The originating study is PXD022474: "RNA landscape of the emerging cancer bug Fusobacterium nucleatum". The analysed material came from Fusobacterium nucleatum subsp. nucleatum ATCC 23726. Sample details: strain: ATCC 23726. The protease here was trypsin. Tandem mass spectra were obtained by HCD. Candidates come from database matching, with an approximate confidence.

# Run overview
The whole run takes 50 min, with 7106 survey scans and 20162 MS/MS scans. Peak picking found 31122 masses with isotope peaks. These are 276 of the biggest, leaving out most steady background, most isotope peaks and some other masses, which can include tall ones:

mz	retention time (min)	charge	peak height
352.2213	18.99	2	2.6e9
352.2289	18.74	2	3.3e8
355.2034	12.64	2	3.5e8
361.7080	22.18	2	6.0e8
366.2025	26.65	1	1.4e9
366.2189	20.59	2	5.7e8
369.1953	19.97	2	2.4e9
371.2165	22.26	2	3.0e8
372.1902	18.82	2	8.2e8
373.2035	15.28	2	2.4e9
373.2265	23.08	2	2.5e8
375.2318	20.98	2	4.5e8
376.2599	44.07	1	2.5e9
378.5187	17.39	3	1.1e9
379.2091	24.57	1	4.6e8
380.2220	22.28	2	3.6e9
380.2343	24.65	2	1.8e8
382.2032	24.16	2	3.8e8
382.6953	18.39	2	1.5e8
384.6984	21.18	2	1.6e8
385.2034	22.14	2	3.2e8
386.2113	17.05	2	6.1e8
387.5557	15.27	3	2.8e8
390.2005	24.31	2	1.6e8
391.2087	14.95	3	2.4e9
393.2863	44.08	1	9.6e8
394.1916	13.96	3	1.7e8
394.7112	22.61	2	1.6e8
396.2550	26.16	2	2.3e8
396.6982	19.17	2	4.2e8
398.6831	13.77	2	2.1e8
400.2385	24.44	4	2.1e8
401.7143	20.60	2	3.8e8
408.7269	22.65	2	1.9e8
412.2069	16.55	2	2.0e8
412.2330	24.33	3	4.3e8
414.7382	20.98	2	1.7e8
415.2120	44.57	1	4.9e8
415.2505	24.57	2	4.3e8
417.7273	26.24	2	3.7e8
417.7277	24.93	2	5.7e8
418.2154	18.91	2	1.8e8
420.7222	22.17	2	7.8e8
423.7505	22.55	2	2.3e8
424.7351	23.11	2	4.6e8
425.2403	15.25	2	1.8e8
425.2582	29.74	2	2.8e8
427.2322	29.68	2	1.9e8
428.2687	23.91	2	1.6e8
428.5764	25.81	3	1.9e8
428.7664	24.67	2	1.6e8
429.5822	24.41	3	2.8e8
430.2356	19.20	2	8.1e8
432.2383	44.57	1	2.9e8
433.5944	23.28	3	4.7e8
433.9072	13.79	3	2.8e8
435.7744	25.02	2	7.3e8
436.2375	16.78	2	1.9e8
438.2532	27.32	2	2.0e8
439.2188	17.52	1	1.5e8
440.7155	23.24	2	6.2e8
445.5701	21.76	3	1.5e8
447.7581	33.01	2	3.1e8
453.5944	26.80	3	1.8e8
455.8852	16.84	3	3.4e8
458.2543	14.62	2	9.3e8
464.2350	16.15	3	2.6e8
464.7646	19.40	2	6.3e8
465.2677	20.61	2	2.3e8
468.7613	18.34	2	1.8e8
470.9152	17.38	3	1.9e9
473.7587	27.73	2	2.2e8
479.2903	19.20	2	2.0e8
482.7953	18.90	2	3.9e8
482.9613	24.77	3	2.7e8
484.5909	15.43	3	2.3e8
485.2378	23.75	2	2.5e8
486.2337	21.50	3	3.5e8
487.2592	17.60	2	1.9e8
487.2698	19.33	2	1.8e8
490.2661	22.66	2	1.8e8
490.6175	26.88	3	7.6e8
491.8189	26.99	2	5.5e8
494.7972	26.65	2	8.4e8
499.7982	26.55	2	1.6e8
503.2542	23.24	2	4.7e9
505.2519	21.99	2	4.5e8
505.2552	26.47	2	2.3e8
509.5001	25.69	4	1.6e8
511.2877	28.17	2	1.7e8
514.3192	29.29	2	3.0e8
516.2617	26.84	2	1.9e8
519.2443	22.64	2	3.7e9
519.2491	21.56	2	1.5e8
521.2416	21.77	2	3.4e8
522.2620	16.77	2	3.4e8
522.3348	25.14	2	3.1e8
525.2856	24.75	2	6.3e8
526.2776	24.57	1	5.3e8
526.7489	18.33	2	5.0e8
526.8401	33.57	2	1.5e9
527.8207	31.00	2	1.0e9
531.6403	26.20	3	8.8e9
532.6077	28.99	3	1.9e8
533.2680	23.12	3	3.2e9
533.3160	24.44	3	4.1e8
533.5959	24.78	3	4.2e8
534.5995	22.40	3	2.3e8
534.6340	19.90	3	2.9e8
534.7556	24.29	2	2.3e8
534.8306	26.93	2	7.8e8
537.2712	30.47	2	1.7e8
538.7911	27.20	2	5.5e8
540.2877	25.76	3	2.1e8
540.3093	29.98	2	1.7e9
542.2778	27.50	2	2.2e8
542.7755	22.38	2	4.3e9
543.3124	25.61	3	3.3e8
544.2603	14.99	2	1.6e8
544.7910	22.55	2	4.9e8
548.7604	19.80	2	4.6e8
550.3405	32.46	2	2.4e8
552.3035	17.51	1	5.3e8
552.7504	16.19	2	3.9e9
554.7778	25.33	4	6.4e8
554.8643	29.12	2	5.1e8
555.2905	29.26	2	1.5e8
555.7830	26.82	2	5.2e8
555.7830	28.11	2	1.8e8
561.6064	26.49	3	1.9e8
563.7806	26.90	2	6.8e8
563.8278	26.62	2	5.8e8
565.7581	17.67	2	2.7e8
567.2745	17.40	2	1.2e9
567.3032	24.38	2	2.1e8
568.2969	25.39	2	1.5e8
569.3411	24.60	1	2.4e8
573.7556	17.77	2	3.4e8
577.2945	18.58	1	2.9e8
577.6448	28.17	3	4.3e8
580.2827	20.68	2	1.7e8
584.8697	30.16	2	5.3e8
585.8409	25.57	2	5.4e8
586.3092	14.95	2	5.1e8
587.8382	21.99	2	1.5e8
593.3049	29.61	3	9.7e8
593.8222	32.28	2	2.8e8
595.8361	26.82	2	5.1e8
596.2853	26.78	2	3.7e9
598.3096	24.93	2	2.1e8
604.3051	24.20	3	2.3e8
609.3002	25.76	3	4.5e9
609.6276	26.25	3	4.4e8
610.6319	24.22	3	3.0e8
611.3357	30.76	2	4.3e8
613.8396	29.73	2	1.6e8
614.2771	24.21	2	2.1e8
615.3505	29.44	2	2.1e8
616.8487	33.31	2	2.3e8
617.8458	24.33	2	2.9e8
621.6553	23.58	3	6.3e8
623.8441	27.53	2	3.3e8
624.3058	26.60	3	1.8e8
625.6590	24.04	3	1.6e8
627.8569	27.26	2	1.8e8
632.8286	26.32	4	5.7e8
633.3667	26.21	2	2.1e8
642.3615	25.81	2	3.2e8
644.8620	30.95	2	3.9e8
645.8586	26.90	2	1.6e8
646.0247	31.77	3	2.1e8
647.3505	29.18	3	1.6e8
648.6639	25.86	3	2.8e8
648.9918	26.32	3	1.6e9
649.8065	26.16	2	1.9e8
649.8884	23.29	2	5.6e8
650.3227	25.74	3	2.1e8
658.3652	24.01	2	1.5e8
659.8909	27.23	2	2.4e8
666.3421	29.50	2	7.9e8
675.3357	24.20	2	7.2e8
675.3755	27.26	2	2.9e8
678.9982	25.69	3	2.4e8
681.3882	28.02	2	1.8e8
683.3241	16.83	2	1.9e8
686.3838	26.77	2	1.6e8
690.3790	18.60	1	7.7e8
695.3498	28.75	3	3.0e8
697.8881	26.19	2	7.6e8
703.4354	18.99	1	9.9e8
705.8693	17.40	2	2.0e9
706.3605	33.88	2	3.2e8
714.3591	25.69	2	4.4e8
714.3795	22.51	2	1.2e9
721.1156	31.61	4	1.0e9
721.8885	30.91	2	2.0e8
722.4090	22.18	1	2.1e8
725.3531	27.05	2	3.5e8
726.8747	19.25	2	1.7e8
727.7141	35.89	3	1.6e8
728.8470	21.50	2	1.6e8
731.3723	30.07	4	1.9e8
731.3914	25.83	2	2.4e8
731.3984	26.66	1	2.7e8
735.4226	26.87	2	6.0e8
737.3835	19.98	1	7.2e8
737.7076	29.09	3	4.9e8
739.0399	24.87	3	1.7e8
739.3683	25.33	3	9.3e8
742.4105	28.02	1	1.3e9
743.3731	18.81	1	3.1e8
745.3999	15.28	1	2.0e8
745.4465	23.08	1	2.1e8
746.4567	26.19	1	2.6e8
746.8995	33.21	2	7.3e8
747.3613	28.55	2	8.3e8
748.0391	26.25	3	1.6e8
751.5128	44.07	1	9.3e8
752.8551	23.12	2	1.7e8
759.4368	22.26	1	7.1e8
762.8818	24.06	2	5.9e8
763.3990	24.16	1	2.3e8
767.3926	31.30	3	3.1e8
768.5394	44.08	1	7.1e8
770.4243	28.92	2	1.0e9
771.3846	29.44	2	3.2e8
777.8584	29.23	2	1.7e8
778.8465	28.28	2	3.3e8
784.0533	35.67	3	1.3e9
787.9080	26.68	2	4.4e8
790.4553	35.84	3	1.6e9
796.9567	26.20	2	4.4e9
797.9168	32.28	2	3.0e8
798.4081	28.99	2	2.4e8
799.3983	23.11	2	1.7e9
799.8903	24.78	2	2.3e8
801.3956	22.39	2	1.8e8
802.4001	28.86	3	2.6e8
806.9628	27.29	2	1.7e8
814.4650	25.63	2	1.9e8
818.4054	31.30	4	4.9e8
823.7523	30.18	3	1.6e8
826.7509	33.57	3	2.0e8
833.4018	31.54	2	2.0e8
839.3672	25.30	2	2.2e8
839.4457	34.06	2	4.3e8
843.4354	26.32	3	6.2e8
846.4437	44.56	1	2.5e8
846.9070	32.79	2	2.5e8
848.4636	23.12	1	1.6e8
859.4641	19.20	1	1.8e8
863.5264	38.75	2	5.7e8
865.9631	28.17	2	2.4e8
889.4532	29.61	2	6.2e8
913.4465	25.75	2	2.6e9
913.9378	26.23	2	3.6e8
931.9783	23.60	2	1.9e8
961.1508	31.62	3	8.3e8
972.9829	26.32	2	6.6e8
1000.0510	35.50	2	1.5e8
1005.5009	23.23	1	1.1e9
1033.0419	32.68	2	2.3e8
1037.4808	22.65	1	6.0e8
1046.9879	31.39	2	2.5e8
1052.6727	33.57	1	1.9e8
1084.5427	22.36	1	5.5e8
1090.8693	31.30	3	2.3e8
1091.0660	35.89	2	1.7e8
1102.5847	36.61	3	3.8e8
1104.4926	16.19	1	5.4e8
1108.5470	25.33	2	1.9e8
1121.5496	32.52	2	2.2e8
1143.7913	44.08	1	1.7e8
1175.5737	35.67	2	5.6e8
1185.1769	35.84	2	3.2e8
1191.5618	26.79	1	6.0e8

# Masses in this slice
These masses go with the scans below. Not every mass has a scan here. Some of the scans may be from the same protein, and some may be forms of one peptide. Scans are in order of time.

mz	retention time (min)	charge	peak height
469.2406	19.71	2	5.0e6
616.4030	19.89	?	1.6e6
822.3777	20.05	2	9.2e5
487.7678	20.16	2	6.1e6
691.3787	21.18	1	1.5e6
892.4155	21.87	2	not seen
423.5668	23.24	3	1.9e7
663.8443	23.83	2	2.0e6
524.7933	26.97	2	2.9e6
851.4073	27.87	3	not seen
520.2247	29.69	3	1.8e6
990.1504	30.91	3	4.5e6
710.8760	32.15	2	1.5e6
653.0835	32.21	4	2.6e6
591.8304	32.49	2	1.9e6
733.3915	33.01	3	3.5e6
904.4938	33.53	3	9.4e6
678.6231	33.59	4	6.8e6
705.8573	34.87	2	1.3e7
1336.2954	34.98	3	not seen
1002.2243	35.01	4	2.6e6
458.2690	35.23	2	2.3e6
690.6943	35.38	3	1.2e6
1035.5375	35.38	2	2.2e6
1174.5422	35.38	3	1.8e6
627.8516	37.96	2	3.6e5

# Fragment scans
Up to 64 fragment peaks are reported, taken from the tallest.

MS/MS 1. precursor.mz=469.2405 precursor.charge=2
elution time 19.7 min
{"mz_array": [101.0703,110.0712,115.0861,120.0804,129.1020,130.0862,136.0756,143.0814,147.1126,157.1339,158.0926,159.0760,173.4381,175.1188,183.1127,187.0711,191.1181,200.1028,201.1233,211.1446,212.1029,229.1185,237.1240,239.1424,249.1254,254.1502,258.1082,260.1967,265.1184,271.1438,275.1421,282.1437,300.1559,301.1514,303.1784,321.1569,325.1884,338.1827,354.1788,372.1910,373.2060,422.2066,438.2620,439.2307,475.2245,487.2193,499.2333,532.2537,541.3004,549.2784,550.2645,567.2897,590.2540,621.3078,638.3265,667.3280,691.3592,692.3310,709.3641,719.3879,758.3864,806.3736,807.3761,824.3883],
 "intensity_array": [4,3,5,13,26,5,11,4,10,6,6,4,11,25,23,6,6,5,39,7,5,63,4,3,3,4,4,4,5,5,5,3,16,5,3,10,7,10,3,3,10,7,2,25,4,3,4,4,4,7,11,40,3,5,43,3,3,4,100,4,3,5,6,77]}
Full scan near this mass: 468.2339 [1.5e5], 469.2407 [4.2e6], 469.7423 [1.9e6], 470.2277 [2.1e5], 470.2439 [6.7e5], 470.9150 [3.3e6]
Interpreted peaks: 101.0703 imm(Q); 115.0861 internal-AA-28; 136.0756 imm(Y); 143.0814 internal-AA; 158.0926 y1-17; 159.0760 internal-DA-28; 175.1188 y1; 187.0711 internal-DA; 200.1028 internal-AQ; 201.1233 a2; 229.1185 b2; 237.1240 internal-TY-28; 258.1082 internal-DAA; 265.1184 internal-TY; 275.1421 y4-18(2+); 282.1437 b3-18; 300.1559 b3; 301.1514 internal-AQT; 321.1569 y2-17; 338.1827 y2; 372.1910 internal-AAQT; 422.2066 y3-17; 439.2307 y3; 549.2784 y4-18; 550.2645 y4-17; 567.2897 y4; 638.3265 y5; 691.3592 y6-18; 692.3310 y6-17; 709.3641 y6; 806.3736 y7-18; 824.3883 y7
Candidates:
- LDAAQTYR, high, 99%

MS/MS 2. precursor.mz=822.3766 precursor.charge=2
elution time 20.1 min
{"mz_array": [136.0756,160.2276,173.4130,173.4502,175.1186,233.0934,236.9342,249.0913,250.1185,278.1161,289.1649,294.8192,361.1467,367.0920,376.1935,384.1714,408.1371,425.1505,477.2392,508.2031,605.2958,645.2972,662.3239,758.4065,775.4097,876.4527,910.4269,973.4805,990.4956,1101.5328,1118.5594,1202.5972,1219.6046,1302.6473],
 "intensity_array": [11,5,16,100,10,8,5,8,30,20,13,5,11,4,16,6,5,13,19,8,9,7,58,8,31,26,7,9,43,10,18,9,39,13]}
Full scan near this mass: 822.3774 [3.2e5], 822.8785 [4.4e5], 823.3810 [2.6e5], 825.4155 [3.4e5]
Interpreted peaks: 136.0756 imm(Y); 175.1186 y1; 249.0913 internal-M(ox)T; 250.1185 a2; 278.1161 b2; 289.1649 y3; 376.1935 y4; 425.1505 b3; 477.2392 y5; 605.2958 y6; 645.2972 y7-17; 662.3239 y7; 775.4097 y8; 876.4527 y9; 973.4805 y10-17; 990.4956 y10; 1101.5328 y11-17; 1118.5594 y11; 1202.5972 y12-17; 1219.6046 y12; 1302.6473 y13-64
Candidates:
- NYM(ox)TQNTLGQTSGGR, high, 99%

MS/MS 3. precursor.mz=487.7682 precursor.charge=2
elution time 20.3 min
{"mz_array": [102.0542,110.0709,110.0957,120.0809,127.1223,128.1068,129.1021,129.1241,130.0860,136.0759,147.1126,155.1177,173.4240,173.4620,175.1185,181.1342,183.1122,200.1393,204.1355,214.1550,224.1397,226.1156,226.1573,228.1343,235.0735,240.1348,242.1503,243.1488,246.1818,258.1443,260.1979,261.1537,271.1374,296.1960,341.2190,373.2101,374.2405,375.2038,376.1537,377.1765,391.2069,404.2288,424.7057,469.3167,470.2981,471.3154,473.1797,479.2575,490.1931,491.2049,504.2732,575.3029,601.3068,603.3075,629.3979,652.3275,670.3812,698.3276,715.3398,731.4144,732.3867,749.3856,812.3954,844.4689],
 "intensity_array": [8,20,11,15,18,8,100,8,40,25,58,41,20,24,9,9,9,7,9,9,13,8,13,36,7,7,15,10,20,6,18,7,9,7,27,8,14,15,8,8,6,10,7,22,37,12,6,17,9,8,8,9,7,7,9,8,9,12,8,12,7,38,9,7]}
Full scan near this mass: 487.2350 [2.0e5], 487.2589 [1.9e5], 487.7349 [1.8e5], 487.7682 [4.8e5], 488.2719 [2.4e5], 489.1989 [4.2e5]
Interpreted peaks: 127.1223 a1; 129.1021 y1-18; 130.0860 y1-17; 136.0759 imm(Y); 147.1126 y1; 155.1177 b1; 226.1573 b2; 260.1979 y2; 374.2405 y3; 376.1537 internal-PYD; 479.2575 precursor-17(2+); 490.1931 internal-PYDN; 601.3068 b5; 652.3275 y5; 698.3276 b6-17; 715.3398 b6; 749.3856 y6
Candidates:
- (+26)-KAPYDNLK, fairly high, 90%

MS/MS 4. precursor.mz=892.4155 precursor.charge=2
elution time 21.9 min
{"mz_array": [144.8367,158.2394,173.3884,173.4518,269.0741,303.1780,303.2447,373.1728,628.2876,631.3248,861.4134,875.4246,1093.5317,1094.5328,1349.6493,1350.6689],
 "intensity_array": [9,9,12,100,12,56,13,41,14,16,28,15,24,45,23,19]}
Interpreted peaks: nothing assigned
Candidates: unassigned

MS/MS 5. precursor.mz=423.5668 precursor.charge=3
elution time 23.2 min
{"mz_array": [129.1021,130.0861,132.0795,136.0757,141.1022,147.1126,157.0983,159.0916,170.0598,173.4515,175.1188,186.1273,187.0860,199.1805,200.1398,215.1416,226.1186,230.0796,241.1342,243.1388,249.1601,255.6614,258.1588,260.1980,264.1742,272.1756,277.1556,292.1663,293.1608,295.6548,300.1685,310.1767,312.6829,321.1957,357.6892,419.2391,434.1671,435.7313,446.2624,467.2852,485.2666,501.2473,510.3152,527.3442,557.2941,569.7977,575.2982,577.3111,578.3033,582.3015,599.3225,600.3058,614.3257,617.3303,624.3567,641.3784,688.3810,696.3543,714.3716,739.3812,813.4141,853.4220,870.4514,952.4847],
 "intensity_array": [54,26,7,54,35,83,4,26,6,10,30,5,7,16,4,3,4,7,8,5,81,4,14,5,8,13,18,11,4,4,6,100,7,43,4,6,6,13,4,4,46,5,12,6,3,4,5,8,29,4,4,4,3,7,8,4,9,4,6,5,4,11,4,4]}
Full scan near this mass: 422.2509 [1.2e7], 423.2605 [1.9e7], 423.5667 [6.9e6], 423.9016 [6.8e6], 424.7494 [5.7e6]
Interpreted peaks: 159.0916 imm(W); 175.1188 y1; 255.6614 y4-17(2+); 264.1742 y4(2+); 272.1756 a2; 300.1685 b2; 312.6829 y5-17(2+); 321.1957 y5(2+); 435.7313 y7(2+); 485.2666 y8(2+); 510.3152 y4-17; 527.3442 y4; 569.7977 y9-17(2+); 578.3033 y9(2+); 624.3567 y5-17; 641.3784 y5; 739.3812 y6-17; 853.4220 y7-17; 870.4514 y7; 952.4847 y8-17
Candidates:
- IWVNDNPVRR, high, 99%

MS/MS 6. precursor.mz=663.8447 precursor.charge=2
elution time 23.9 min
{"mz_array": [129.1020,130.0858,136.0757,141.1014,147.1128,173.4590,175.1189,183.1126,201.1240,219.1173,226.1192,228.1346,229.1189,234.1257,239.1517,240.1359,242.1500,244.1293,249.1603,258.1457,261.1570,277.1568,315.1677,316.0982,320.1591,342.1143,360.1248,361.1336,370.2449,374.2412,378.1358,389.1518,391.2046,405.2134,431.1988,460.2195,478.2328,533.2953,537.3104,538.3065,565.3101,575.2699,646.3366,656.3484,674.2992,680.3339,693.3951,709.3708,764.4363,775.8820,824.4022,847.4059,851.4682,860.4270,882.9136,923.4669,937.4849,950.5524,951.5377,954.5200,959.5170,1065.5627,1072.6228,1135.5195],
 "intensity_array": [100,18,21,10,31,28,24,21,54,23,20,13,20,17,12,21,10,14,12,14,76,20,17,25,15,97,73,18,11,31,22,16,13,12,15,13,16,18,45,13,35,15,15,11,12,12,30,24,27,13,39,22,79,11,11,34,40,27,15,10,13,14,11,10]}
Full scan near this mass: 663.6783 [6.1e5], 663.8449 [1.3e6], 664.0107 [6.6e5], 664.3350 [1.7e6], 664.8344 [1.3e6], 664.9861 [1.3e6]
Against scan 1, the neutral mass is about 389.21 Da heavier. The peaks in common include scan 1's y1, y6 and y7.
Interpreted peaks: 136.0757 imm(Y); 175.1189 y1; 234.1257 a2; 533.2953 y9(2+); 709.3708 y6; 824.4022 y7; 937.4849 y8; 1065.5627 y9
Candidates:
- NFKLDAAQTYR, fairly high, 90%

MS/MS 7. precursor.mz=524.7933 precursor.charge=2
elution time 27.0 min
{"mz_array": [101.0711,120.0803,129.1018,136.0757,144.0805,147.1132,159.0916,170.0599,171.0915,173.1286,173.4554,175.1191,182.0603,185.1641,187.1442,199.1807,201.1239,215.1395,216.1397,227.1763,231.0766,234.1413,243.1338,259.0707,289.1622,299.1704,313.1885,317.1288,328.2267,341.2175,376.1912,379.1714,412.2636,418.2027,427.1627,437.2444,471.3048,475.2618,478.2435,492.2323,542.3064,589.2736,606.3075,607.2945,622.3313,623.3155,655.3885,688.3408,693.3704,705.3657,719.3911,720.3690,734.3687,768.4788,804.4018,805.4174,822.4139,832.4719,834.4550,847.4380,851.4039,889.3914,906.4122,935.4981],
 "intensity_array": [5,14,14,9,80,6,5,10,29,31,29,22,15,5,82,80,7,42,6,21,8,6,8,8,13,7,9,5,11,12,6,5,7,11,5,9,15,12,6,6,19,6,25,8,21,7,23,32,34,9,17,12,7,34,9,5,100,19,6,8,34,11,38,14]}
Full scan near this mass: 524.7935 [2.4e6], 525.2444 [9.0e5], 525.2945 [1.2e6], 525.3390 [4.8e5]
Interpreted peaks: 120.0803 imm(F); 175.1191 y1; 199.1807 a2; 227.1763 b2; 328.2267 a3; 376.1912 y3; 475.2618 y4; 622.3313 y5; 655.3885 b6-18; 693.3704 y6; 804.4018 y7-18; 822.4139 y7; 935.4981 y8
Candidates:
- IIEAFVNSR, high, 99%

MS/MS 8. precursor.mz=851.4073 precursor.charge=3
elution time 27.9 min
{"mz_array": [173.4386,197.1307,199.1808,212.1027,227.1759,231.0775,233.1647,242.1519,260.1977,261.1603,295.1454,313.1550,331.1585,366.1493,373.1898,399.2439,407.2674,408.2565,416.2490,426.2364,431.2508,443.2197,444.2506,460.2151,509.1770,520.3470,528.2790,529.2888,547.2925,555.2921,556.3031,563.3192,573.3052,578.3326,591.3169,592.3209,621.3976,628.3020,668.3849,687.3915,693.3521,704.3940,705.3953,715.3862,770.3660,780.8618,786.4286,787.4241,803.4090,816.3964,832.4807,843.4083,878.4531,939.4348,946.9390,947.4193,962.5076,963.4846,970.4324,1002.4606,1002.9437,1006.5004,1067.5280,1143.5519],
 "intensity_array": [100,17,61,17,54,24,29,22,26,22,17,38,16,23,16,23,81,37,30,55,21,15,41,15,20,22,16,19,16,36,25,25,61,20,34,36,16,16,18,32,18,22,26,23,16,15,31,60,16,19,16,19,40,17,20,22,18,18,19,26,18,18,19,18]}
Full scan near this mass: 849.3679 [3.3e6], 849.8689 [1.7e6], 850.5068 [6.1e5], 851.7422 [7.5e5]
Interpreted peaks: 199.1808 a2; 227.1759 b2; 715.3862 y6; 878.4531 y7; 1002.9437 b17-18(2+); 1006.5004 y8; 1143.5519 y9
Candidates:
- ILLQQAFDEM(ox)M(ox)GHQYANVQQR, fairly high, 90%

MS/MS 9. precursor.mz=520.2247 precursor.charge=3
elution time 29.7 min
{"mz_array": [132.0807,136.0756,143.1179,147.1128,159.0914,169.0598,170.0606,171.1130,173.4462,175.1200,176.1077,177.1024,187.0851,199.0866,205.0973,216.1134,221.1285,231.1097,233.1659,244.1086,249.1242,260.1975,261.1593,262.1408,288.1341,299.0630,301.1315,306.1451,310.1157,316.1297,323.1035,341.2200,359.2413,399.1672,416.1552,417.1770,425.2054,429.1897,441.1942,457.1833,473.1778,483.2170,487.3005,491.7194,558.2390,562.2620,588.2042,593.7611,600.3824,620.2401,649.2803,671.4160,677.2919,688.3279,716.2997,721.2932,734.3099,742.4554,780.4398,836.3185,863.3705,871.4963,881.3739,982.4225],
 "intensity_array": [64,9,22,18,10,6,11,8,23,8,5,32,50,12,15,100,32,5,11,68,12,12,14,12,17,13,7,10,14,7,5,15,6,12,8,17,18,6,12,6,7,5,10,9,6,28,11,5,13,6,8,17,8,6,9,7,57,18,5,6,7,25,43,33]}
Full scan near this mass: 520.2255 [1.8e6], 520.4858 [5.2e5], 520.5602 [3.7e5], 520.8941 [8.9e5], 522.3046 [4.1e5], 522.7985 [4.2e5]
Interpreted peaks: 136.0756 imm(Y); 147.1128 y1; 159.0914 imm(W); 177.1024 internal-GF-28; 205.0973 internal-GF; 216.1134 a2; 221.1285 internal-FT-28; 244.1086 b2; 249.1242 internal-FT; 262.1408 y2; 288.1341 internal-WE-28; 301.1315 internal-HY; 306.1451 internal-GFT; 310.1157 internal-GDH; 316.1297 internal-WE; 416.1552 internal-DHY; 425.2054 y3; 441.1942 y7(2+); 457.1833 internal-FGDH; 473.1778 internal-GDHY; 491.7194 y8(2+); 562.2620 y4; 593.7611 y10(2+); 649.2803 y11-18(2+); 677.2919 y5; 716.2997 y6-18; 734.3099 y6; 863.3705 y7-18; 881.3739 y7; 982.4225 y8
Candidates:
- GWEGFTFGDHYDK, high, 99%

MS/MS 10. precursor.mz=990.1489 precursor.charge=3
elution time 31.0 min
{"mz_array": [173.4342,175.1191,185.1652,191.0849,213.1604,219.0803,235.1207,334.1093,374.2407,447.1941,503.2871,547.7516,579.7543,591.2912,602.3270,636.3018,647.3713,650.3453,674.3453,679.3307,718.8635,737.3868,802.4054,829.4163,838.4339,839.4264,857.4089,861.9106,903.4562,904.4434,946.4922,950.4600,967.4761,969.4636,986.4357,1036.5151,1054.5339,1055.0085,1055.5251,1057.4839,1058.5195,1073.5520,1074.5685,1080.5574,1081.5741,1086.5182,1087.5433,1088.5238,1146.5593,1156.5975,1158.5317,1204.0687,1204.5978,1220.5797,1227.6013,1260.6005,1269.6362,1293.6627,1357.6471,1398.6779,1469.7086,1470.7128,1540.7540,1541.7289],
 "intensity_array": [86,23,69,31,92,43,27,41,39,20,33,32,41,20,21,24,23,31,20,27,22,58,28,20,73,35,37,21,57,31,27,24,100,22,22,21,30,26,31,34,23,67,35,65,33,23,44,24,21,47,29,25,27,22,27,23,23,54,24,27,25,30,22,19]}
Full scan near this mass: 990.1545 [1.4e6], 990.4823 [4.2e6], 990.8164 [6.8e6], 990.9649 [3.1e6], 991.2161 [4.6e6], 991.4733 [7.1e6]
Interpreted peaks: 185.1652 a2; 213.1604 b2; 374.2407 y3; 503.2871 y4; 650.3453 y5; 737.3868 y6; 838.4339 y7; 950.4600 y8-17; 967.4761 y8; 1057.4839 b20-17(2+); 1080.5574 y9; 1227.6013 y10; 1269.6362 b12; 1398.6779 b13; 1469.7086 b14; 1470.7128 b14+i; 1540.7540 b15
Candidates:
- VLVTPHVGSYTDEAASNM(ox)IETSFENLK, high, 99%

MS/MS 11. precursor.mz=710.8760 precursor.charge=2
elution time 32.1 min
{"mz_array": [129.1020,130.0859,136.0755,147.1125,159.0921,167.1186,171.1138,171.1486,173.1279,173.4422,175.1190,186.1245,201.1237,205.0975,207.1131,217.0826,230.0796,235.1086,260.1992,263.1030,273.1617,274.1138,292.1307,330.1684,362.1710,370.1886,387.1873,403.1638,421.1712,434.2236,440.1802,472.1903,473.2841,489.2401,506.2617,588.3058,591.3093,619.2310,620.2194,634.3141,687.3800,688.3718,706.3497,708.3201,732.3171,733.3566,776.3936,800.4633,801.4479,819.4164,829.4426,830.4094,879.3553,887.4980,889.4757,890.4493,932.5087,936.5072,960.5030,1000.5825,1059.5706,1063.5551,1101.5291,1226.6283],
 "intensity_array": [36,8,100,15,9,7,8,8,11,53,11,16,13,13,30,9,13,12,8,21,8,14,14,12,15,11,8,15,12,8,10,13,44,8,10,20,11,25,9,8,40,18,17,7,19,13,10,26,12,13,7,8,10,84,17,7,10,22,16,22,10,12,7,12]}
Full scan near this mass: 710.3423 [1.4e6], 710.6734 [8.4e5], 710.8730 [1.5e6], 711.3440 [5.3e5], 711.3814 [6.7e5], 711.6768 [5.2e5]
Interpreted peaks: 175.1190 y1; 205.0975 b2; 292.1307 b3; 330.1684 internal-SEI; 387.1873 internal-GSEI; 403.1638 b4-18; 421.1712 b4; 473.2841 y5; 588.3058 y6; 687.3800 y7; 800.4633 y8; 887.4980 y9; 1000.5825 y10
Candidates:
- FGSEISIVDGALGR, high, 99%

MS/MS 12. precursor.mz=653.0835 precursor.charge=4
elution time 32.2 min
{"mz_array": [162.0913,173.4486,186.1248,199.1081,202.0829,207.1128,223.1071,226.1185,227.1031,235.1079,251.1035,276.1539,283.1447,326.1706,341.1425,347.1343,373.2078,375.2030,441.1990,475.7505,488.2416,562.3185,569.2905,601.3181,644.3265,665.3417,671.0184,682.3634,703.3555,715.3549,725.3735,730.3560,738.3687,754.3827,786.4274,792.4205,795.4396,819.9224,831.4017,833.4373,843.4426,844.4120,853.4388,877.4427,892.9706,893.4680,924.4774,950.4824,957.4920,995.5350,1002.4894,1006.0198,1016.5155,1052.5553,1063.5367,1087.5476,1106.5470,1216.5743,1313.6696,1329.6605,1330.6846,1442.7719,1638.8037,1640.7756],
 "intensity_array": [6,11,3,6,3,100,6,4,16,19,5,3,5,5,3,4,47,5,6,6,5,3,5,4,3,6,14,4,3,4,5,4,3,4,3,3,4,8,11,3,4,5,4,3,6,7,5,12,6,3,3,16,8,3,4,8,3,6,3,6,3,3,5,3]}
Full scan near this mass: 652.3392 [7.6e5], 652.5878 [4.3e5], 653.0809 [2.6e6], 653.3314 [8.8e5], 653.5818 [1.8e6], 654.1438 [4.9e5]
Interpreted peaks: 207.1128 a2; 235.1079 b2; 276.1539 y2; 326.1706 internal-PEV; 341.1425 internal-NPE; 373.2078 y3; 488.2416 y4; 569.2905 internal-PEVDK; 601.3181 y5; 665.3417 y12(2+); 671.0184 y18(3+); 730.3560 y6; 831.4017 y7; 843.4426 y15(2+); 892.9706 y16(2+); 893.4680 y16(2+)+i; 957.4920 y17(2+); 1006.0198 y18(2+); 1016.5155 y9; 1087.5476 y10; 1106.5470 y20(2+); 1216.5743 y11; 1329.6605 y12; 1442.7719 y13
Candidates:
- SFYSNPEVDKLLEAGKTELDPEK, high, 99%

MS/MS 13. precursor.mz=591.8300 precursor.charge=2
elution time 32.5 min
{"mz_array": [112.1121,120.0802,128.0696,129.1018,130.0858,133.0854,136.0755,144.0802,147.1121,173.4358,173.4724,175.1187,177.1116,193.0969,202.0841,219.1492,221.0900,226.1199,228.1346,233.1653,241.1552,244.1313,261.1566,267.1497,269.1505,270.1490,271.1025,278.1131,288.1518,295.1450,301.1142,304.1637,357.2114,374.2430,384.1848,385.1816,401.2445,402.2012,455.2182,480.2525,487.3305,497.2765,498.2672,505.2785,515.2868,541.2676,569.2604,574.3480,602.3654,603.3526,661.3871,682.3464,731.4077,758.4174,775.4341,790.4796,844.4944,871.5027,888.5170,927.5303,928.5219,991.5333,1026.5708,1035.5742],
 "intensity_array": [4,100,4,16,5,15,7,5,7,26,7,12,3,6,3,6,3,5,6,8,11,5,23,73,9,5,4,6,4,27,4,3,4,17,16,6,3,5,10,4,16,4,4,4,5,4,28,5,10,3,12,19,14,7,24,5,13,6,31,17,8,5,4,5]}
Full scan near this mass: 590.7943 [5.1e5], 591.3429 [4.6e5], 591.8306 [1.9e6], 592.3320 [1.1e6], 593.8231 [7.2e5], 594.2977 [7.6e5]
Interpreted peaks: 120.0802 imm(F); 129.1018 y1-18; 130.0858 y1-17; 147.1121 y1; 202.0841 internal-NS; 228.1346 internal-LN; 244.1313 y2-17; 261.1566 y2; 267.1497 a2; 295.1450 b2; 357.2114 y3-17; 374.2430 y3; 402.2012 internal-LNSS; 487.3305 y4; 574.3480 y5; 661.3871 y6; 758.4174 y7-17; 775.4341 y7; 871.5027 y8-17; 888.5170 y8; 1035.5742 y9
Candidates:
- FFLNSSLLNK, high, 99%

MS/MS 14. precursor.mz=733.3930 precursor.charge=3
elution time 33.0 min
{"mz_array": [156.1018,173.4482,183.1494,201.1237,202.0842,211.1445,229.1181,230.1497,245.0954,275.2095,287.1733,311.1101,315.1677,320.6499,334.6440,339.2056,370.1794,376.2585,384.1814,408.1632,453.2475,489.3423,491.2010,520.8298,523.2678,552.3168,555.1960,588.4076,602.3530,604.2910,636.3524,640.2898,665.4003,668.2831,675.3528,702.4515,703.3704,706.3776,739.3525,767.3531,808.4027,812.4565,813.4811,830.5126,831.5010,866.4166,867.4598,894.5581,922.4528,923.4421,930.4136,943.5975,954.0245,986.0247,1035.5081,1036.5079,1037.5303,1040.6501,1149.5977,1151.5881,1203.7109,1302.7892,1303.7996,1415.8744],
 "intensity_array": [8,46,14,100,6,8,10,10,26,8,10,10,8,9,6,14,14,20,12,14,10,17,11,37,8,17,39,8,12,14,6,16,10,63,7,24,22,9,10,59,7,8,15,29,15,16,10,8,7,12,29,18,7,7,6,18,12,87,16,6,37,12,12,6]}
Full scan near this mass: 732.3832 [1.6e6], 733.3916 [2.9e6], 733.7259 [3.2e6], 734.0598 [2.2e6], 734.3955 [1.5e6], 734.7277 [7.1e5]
Interpreted peaks: 201.1237 a2; 229.1181 b2; 275.2095 y2; 339.2056 internal-PLQ; 376.2585 y3; 408.1632 internal-PM(ox)Y; 453.2475 internal-PLQN; 489.3423 y4; 520.8298 y9(2+); 552.3168 internal-PLQNV; 555.1960 internal-PM(ox)YM(ox); 588.4076 y5; 602.3530 y10(2+); 665.4003 internal-PLQNVI; 668.2831 internal-PM(ox)YM(ox)I; 702.4515 y6; 767.3531 internal-PM(ox)YM(ox)IV; 813.4811 y7-17; 830.5126 y7; 943.5975 y8; 1040.6501 y9; 1203.7109 y10; 1302.7892 y11; 1303.7996 y11+i; 1415.8744 y12
Candidates:
- DIPM(ox)YM(ox)IVYPLQNVITKK, high, 99%

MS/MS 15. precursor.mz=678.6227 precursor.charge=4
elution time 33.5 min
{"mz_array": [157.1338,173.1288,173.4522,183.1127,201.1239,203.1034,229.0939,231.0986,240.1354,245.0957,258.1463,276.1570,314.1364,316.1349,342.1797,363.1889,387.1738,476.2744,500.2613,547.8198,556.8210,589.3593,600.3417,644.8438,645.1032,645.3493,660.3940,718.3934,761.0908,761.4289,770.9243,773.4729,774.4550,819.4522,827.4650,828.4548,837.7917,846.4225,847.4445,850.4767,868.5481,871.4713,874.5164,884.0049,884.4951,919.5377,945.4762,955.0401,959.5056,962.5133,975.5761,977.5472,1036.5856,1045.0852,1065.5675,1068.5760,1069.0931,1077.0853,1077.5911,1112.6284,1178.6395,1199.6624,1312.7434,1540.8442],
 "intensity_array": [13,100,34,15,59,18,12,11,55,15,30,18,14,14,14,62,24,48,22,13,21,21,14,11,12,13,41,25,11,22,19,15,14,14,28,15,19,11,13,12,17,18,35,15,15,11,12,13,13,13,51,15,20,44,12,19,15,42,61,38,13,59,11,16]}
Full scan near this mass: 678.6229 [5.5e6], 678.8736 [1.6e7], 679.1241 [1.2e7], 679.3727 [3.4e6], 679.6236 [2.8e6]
Interpreted peaks: 173.1288 a2; 183.1127 b2-18; 201.1239 b2; 203.1034 internal-TT; 229.0939 internal-NN; 231.0986 internal-TE; 245.0957 internal-PM(ox); 258.1463 y2-18; 276.1570 y2; 316.1349 internal-PM(ox)A; 342.1797 internal-LNN; 363.1889 y3; 387.1738 internal-PM(ox)AA; 476.2744 y4; 547.8198 y10-18(2+); 556.8210 y10(2+); 589.3593 y5; 600.3417 y11(2+); 660.3940 y6; 718.3934 y20(3+); 761.0908 y21(3+); 761.4289 y21(3+)+i; 770.9243 y14(2+); 773.4729 y7; 827.4650 y15(2+); 837.7917 y23(3+); 871.4713 y24(3+); 874.5164 y8; 884.0049 y16(2+); 919.5377 y17(2+); 945.4762 b9; 955.0401 y18(2+); 975.5761 y9; 1045.0852 y20-64(2+); 1068.5760 y20-17(2+); 1077.0853 y20(2+); 1077.5911 y20(2+)+i; 1112.6284 y10; 1199.6624 y11; 1312.7434 y12; 1540.8442 y14
Candidates:
- VTTEKPM(ox)AAILNNLSHTTIAILSEK, high, 99%

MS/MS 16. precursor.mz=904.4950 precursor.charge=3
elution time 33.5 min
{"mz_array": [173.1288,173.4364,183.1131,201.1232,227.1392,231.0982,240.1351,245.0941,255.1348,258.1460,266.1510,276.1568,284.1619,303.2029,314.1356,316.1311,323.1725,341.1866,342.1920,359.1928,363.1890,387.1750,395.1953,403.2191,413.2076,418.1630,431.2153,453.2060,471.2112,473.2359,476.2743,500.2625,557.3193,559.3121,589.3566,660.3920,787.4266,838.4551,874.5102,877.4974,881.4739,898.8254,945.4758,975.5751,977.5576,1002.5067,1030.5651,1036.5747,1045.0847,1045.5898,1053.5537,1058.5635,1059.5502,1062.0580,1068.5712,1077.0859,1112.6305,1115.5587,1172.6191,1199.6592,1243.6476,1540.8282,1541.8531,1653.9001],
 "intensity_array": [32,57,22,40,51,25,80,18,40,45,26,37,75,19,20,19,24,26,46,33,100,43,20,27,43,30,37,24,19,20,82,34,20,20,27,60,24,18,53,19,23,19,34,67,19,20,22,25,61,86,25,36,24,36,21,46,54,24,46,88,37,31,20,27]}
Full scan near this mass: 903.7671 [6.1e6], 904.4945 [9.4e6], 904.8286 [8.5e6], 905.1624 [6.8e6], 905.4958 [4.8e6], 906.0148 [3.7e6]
The same neutral mass as scan 15, at another charge and at about the same time. Shared peaks include scan 15's y5, y6, y8, y9, y10, y11, y14 and y20(2+).
Interpreted peaks: 173.1288 a2; 183.1131 b2-18; 201.1232 b2; 231.0982 internal-TE; 245.0941 internal-PM(ox); 258.1460 y2-18; 276.1568 y2; 284.1619 b3-18; 316.1311 internal-PM(ox)A; 359.1928 internal-TEK; 363.1890 y3; 403.2191 a4; 413.2076 b4-18; 431.2153 b4; 473.2359 b9(2+); 476.2743 y4; 559.3121 b5; 589.3566 y5; 660.3920 y6; 874.5102 y8; 881.4739 b9-64; 898.8254 precursor-17(3+); 945.4758 b9; 975.5751 y9; 1030.5651 a10; 1045.0847 y20-64(2+); 1045.5898 y20-64(2+)+i; 1053.5537 b20-17(2+); 1058.5635 b10; 1062.0580 b20(2+); 1068.5712 y20-17(2+); 1077.0859 y20(2+); 1112.6305 y10; 1199.6592 y11; 1540.8282 y14; 1653.9001 y15
Candidates:
- VTTEKPM(ox)AAILNNLSHTTIAILSEK, high, 99%

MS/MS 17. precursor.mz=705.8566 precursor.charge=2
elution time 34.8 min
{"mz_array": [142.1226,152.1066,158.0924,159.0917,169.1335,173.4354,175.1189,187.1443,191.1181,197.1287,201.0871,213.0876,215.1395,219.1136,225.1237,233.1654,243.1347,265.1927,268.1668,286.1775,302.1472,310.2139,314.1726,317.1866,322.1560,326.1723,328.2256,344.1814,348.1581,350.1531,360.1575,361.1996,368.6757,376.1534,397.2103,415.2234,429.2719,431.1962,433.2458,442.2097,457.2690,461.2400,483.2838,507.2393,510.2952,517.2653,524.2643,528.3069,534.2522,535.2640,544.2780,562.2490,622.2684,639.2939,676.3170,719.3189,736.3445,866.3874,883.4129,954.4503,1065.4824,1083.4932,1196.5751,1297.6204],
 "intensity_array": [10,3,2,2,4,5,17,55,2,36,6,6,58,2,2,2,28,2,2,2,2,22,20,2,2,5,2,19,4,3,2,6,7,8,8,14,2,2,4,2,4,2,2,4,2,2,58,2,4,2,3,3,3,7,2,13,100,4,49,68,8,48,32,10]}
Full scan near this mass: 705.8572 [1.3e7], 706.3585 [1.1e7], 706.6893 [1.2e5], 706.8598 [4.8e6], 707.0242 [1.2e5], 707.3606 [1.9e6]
Interpreted peaks: 158.0924 y1-17; 159.0917 imm(W); 175.1189 y1; 187.1443 a2; 191.1181 internal-AF-28; 197.1287 b2-18; 201.0871 internal-EA; 213.0876 internal-PD; 215.1395 b2; 219.1136 internal-AF; 225.1237 internal-LE-18; 243.1347 internal-LE; 310.2139 b3-18; 314.1726 internal-LEA; 322.1560 internal-YW-28; 326.1723 internal-TLE-18; 328.2256 b3; 344.1814 internal-TLE; 348.1581 internal-EAF; 350.1531 internal-YW; 360.1575 internal-FPD; 361.1996 y2; 368.6757 y5(2+); 376.1534 internal-PDY; 415.2234 internal-TLEA; 429.2719 a4; 431.1962 internal-AFPD; 442.2097 y6(2+); 457.2690 b4; 461.2400 internal-LEAF; 507.2393 y3-17; 510.2952 b5-18; 524.2643 y3; 528.3069 b5; 622.2684 y4-17; 639.2939 y4; 719.3189 y5-17; 736.3445 y5; 866.3874 y6-17; 883.4129 y6; 954.4503 y7; 1065.4824 y8-18; 1083.4932 y8; 1196.5751 y9; 1297.6204 y10
Candidates:
- ITLEAFPDYWR, high, 99%

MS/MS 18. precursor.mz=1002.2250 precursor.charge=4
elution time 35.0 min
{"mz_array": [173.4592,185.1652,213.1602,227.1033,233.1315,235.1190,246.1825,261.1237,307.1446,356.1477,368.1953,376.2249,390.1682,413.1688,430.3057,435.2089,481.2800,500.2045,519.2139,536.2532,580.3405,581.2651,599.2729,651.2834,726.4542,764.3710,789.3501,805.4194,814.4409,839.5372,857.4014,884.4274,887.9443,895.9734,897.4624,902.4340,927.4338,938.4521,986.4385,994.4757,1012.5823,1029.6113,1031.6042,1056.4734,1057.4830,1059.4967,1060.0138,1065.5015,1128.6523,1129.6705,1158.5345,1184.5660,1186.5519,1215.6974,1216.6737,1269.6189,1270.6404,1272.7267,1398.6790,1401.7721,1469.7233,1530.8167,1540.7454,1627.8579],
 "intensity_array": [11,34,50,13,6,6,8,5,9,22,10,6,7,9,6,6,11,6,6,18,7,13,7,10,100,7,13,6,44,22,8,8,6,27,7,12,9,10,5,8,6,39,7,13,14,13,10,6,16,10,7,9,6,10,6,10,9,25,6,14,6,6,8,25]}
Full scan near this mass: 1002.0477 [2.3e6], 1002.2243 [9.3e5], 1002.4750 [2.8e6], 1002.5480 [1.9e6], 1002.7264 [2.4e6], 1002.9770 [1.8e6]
Compared with scan 10, the neutral mass is about 1037.45 Da heavier. Shared peaks include scan 10's b2, b13, b14 and b15.
Interpreted peaks: 185.1652 a2; 213.1602 b2; 307.1446 y2; 390.1682 internal-M(ox)IE; 435.2089 y4; 519.2139 y5-17; 536.2532 y5; 651.2834 y6; 764.3710 y7; 927.4338 y8; 938.4521 y16(2+); 994.4757 y17-17(2+); 1056.4734 y9; 1057.4830 b20-17(2+); 1059.4967 y18(2+); 1184.5660 y10; 1398.6790 b13; 1469.7233 b14; 1540.7454 b15
Candidates:
- VLVTPHVGSYTDEAASNM(ox)IETSFENLKEYLDTGAC(cam)K, fairly high, 90%

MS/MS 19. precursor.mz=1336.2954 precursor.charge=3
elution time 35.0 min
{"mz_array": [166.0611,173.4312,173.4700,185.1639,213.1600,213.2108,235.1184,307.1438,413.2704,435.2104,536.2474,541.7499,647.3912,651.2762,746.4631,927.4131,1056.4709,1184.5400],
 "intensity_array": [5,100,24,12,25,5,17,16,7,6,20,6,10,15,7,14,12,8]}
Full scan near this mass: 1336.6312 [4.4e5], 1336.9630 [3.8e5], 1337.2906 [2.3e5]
Interpreted peaks: 185.1639 a2; 213.1600 b2; 235.1184 internal-PH; 307.1438 y2; 413.2704 b4; 435.2104 y4; 536.2474 y5; 647.3912 b6; 651.2762 y6; 746.4631 b7; 927.4131 y8; 1056.4709 y9; 1184.5400 y10
Candidates:
- VLVTPHVGSYTDEAASNM(ox)IETSFENLKEYLDTGAC(cam)K isolated at M+1, low, 60%
- VLVTPHVGSYTDEAASN(deam)M(ox)IETSFENLKEYLDTGAC(cam)K, very low, 15%
- VLVTPHVGSYTDEAASNM(ox)IETSFEN(deam)LKEYLDTGAC(cam)K, very low, 15%
The 1 Da shift has two readings: isotope or deamidation.

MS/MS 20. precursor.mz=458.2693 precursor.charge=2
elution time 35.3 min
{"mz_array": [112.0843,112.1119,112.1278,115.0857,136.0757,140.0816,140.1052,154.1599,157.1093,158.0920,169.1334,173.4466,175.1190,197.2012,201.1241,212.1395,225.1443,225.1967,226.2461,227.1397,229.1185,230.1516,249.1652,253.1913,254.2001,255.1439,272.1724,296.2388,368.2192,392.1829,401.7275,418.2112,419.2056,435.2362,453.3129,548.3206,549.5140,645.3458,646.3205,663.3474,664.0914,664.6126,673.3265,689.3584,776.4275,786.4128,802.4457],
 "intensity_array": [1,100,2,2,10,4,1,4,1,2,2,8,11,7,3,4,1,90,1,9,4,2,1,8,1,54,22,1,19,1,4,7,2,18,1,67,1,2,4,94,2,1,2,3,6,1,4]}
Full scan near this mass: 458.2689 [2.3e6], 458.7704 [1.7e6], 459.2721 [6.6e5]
Interpreted peaks: 112.1119 a1; 136.0757 imm(Y); 140.1052 b1; 157.1093 y1-18; 158.0920 y1-17; 175.1190 y1; 201.1241 internal-LD-28; 225.1967 a2; 229.1185 internal-LD; 253.1913 b2; 255.1439 y2-17; 272.1724 y2; 368.2192 b3; 392.1829 internal-DLY; 418.2112 y3-17; 435.2362 y3; 548.3206 y4; 646.3205 y5-17; 663.3474 y5; 776.4275 y6
Candidates:
- (+26)-LLDLYPR, medium, 80%

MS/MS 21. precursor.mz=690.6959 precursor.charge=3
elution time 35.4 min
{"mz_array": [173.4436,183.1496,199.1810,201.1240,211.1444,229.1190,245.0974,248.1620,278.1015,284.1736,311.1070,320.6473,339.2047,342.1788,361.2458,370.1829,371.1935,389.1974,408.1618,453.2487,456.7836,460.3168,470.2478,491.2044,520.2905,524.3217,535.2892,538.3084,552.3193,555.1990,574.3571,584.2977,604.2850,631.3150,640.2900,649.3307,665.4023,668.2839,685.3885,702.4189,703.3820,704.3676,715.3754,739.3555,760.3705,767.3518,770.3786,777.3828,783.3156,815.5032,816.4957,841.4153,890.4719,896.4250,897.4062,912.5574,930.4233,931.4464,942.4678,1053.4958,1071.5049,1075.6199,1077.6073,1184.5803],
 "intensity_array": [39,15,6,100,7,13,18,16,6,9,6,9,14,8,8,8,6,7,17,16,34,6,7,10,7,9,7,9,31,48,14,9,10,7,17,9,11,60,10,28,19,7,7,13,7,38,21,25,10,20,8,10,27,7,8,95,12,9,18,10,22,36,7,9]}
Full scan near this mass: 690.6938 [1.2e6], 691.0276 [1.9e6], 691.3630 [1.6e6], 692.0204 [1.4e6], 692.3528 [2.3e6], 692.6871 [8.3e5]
Against scan 14, this peptide measures about 128.09 Da lighter. Shared peaks include that scan's b2. Shifted by that mass: scan 14's y3 to 248.1620 (y2 here), y4 to 361.2458 (y3 here), y5 to 460.3168 (y4 here), y6 to 574.3571 (y5 here), y7 to 702.4189 (y6 here).
Interpreted peaks: 201.1240 a2; 229.1190 b2; 248.1620 y2; 339.2047 internal-PLQ; 342.1788 internal-QNV; 361.2458 y3; 408.1618 internal-PM(ox)Y; 453.2487 internal-PLQN; 456.7836 y8(2+); 460.3168 y4; 538.3084 y9(2+); 552.3193 internal-PLQNV; 555.1990 internal-PM(ox)YM(ox); 574.3571 y5; 665.4023 internal-PLQNVI; 668.2839 internal-PM(ox)YM(ox)I; 685.3885 y6-17; 702.4189 y6; 767.3518 internal-PM(ox)YM(ox)IV; 783.3156 b6; 815.5032 y7; 912.5574 y8; 1075.6199 y9
Candidates:
- DIPM(ox)YM(ox)IVYPLQNVITK, high, 99%

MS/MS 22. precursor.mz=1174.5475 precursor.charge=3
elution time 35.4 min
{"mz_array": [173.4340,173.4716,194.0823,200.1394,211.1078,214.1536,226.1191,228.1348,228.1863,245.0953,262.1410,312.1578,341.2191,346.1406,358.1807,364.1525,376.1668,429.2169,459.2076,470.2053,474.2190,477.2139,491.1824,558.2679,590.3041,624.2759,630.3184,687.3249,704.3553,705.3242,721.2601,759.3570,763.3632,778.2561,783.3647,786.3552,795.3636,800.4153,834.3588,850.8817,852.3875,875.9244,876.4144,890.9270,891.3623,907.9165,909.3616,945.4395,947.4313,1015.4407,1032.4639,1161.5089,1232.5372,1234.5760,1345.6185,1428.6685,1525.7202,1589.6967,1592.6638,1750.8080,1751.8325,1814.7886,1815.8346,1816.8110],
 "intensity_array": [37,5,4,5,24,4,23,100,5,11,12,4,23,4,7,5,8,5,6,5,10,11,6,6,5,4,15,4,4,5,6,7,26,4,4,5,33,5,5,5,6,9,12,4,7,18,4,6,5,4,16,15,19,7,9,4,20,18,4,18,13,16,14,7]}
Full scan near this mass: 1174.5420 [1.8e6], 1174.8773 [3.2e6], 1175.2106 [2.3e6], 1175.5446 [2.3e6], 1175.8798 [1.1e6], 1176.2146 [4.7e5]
Interpreted peaks: 200.1394 a2; 211.1078 b2-17; 226.1191 internal-PQ; 228.1348 b2; 245.0953 internal-PM(ox); 262.1410 y2; 341.2191 b3; 429.2169 internal-PM(ox)LA; 470.2053 internal-PQPM(ox); 474.2190 y4; 630.3184 y5; 687.3249 b6-17; 704.3553 b6; 759.3570 y6; 763.3632 y13-64(2+); 786.3552 y13-18(2+); 795.3636 y13(2+); 800.4153 b7-17; 850.8817 y14-17(2+); 907.9165 y15(2+); 945.4395 y7; 947.4313 b8-17; 1015.4407 y8-17; 1032.4639 y8; 1161.5089 y9; 1232.5372 y10; 1345.6185 y11; 1428.6685 y12-64; 1525.7202 y13-64; 1589.6967 y13
Candidates:
- VQIFDTLM(ox)DLDDDGIPQPM(ox)LAESWERPDDK, fairly high, 90%

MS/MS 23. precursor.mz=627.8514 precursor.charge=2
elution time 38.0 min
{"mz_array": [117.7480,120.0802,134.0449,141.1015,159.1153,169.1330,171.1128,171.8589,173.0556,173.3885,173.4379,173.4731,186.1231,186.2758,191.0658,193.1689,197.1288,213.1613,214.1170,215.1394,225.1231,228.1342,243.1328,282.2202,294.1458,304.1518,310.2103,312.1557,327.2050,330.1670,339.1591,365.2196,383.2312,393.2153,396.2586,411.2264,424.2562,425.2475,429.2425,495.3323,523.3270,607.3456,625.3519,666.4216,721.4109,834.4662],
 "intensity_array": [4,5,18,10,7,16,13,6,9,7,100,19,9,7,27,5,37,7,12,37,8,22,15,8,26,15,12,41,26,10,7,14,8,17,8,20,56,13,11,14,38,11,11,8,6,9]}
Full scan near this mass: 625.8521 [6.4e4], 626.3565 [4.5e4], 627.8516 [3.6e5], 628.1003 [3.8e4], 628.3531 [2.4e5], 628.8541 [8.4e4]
Interpreted peaks: 134.0449 y1; 173.0556 y2-18; 191.0658 y2; 215.1394 a2; 225.1231 b2-18; 243.1328 b2; 304.1518 y3; 310.2103 internal-PVI; 312.1557 b3-18; 327.2050 internal-VIN; 330.1670 b3; 383.2312 internal-SVPV; 411.2264 b4-18; 424.2562 internal-PVIN; 429.2425 b4; 523.3270 internal-PVINV; 607.3456 b6-18; 625.3519 b6; 834.4662 b8-18
Candidates:
- EISVPVINVLGD, high, 99%

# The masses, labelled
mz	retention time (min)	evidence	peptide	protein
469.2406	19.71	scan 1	LDAAQTYR	oppA3
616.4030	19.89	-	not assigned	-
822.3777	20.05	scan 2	NYM(ox)TQNTLGQTSGGR	Autotransporter beta-domain protein (D5RDJ8)
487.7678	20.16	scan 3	(+26)-KAPYDNLK	oppA3
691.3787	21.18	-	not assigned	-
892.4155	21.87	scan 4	not assigned	-
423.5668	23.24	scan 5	IWVNDNPVRR	oppA3
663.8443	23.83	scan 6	NFKLDAAQTYR	oppA3
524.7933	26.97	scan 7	IIEAFVNSR	Uncharacterized protein (D5RCR2)
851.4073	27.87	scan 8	ILLQQAFDEM(ox)M(ox)GHQYANVQQR	Autotransporter beta-domain protein (D5RDJ8)
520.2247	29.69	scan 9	GWEGFTFGDHYDK	bcd
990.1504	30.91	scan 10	VLVTPHVGSYTDEAASNM(ox)IETSFENLK	pdxB
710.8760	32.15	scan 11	FGSEISIVDGALGR	Uncharacterized protein (D5RCR2)
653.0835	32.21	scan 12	SFYSNPEVDKLLEAGKTELDPEK	oppA3
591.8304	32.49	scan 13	FFLNSSLLNK	Uncharacterized protein (D5RCR2)
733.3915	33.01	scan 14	DIPM(ox)YM(ox)IVYPLQNVITKK	oppA3
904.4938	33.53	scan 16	VTTEKPM(ox)AAILNNLSHTTIAILSEK	oppA3
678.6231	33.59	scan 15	VTTEKPM(ox)AAILNNLSHTTIAILSEK	oppA3
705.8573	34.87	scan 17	ITLEAFPDYWR	oppA3
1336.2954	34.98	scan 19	VLVTPHVGSYTDEAASNM(ox)IETSFENLKEYLDTGAC(cam)K isolated at M+1 (uncertain)	pdxB
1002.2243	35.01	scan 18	VLVTPHVGSYTDEAASNM(ox)IETSFENLKEYLDTGAC(cam)K	pdxB
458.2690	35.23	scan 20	(+26)-LLDLYPR (uncertain)	pdxB, if the peptide is right
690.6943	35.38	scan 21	DIPM(ox)YM(ox)IVYPLQNVITK	oppA3
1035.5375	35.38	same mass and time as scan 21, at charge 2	DIPM(ox)YM(ox)IVYPLQNVITK	oppA3
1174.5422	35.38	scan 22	VQIFDTLM(ox)DLDDDGIPQPM(ox)LAESWERPDDK	oppA3
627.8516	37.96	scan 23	EISVPVINVLGD	Uncharacterized protein (D5RCR2)

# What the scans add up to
- Scans 1, 3, 5, 6, 12, 14, 15, 16, 17, 21 and 22: 10 peptides of ABC transporter, substrate-binding protein, family 5 (oppA3, D5RBV3). These scans cover residues 66-95, 151-175, 205-215, 282-289, 356-365, 435-457, 472-489 and 493-503 of its 511 residues.
- Scans 2 and 8: 2 peptides of Autotransporter beta-domain protein (HMPREF0397_1283, D5RDJ8). These scans cover residues 268-282 and 2043-2063 of its 2368 residues.
- Scans 7, 11, 13 and 23: 4 peptides of Uncharacterized protein (HMPREF0397_0997, D5RCR2). These scans cover residues 134-147, 251-259, 275-284 and 327-338 of its 338 residues.
- Scans 10, 18 and 19: 2 peptides of 4-phosphoerythronate dehydrogenase (pdxB, D5RE86). These scans cover residues 298-333 of its 338 residues. Scan 20 may belong here too.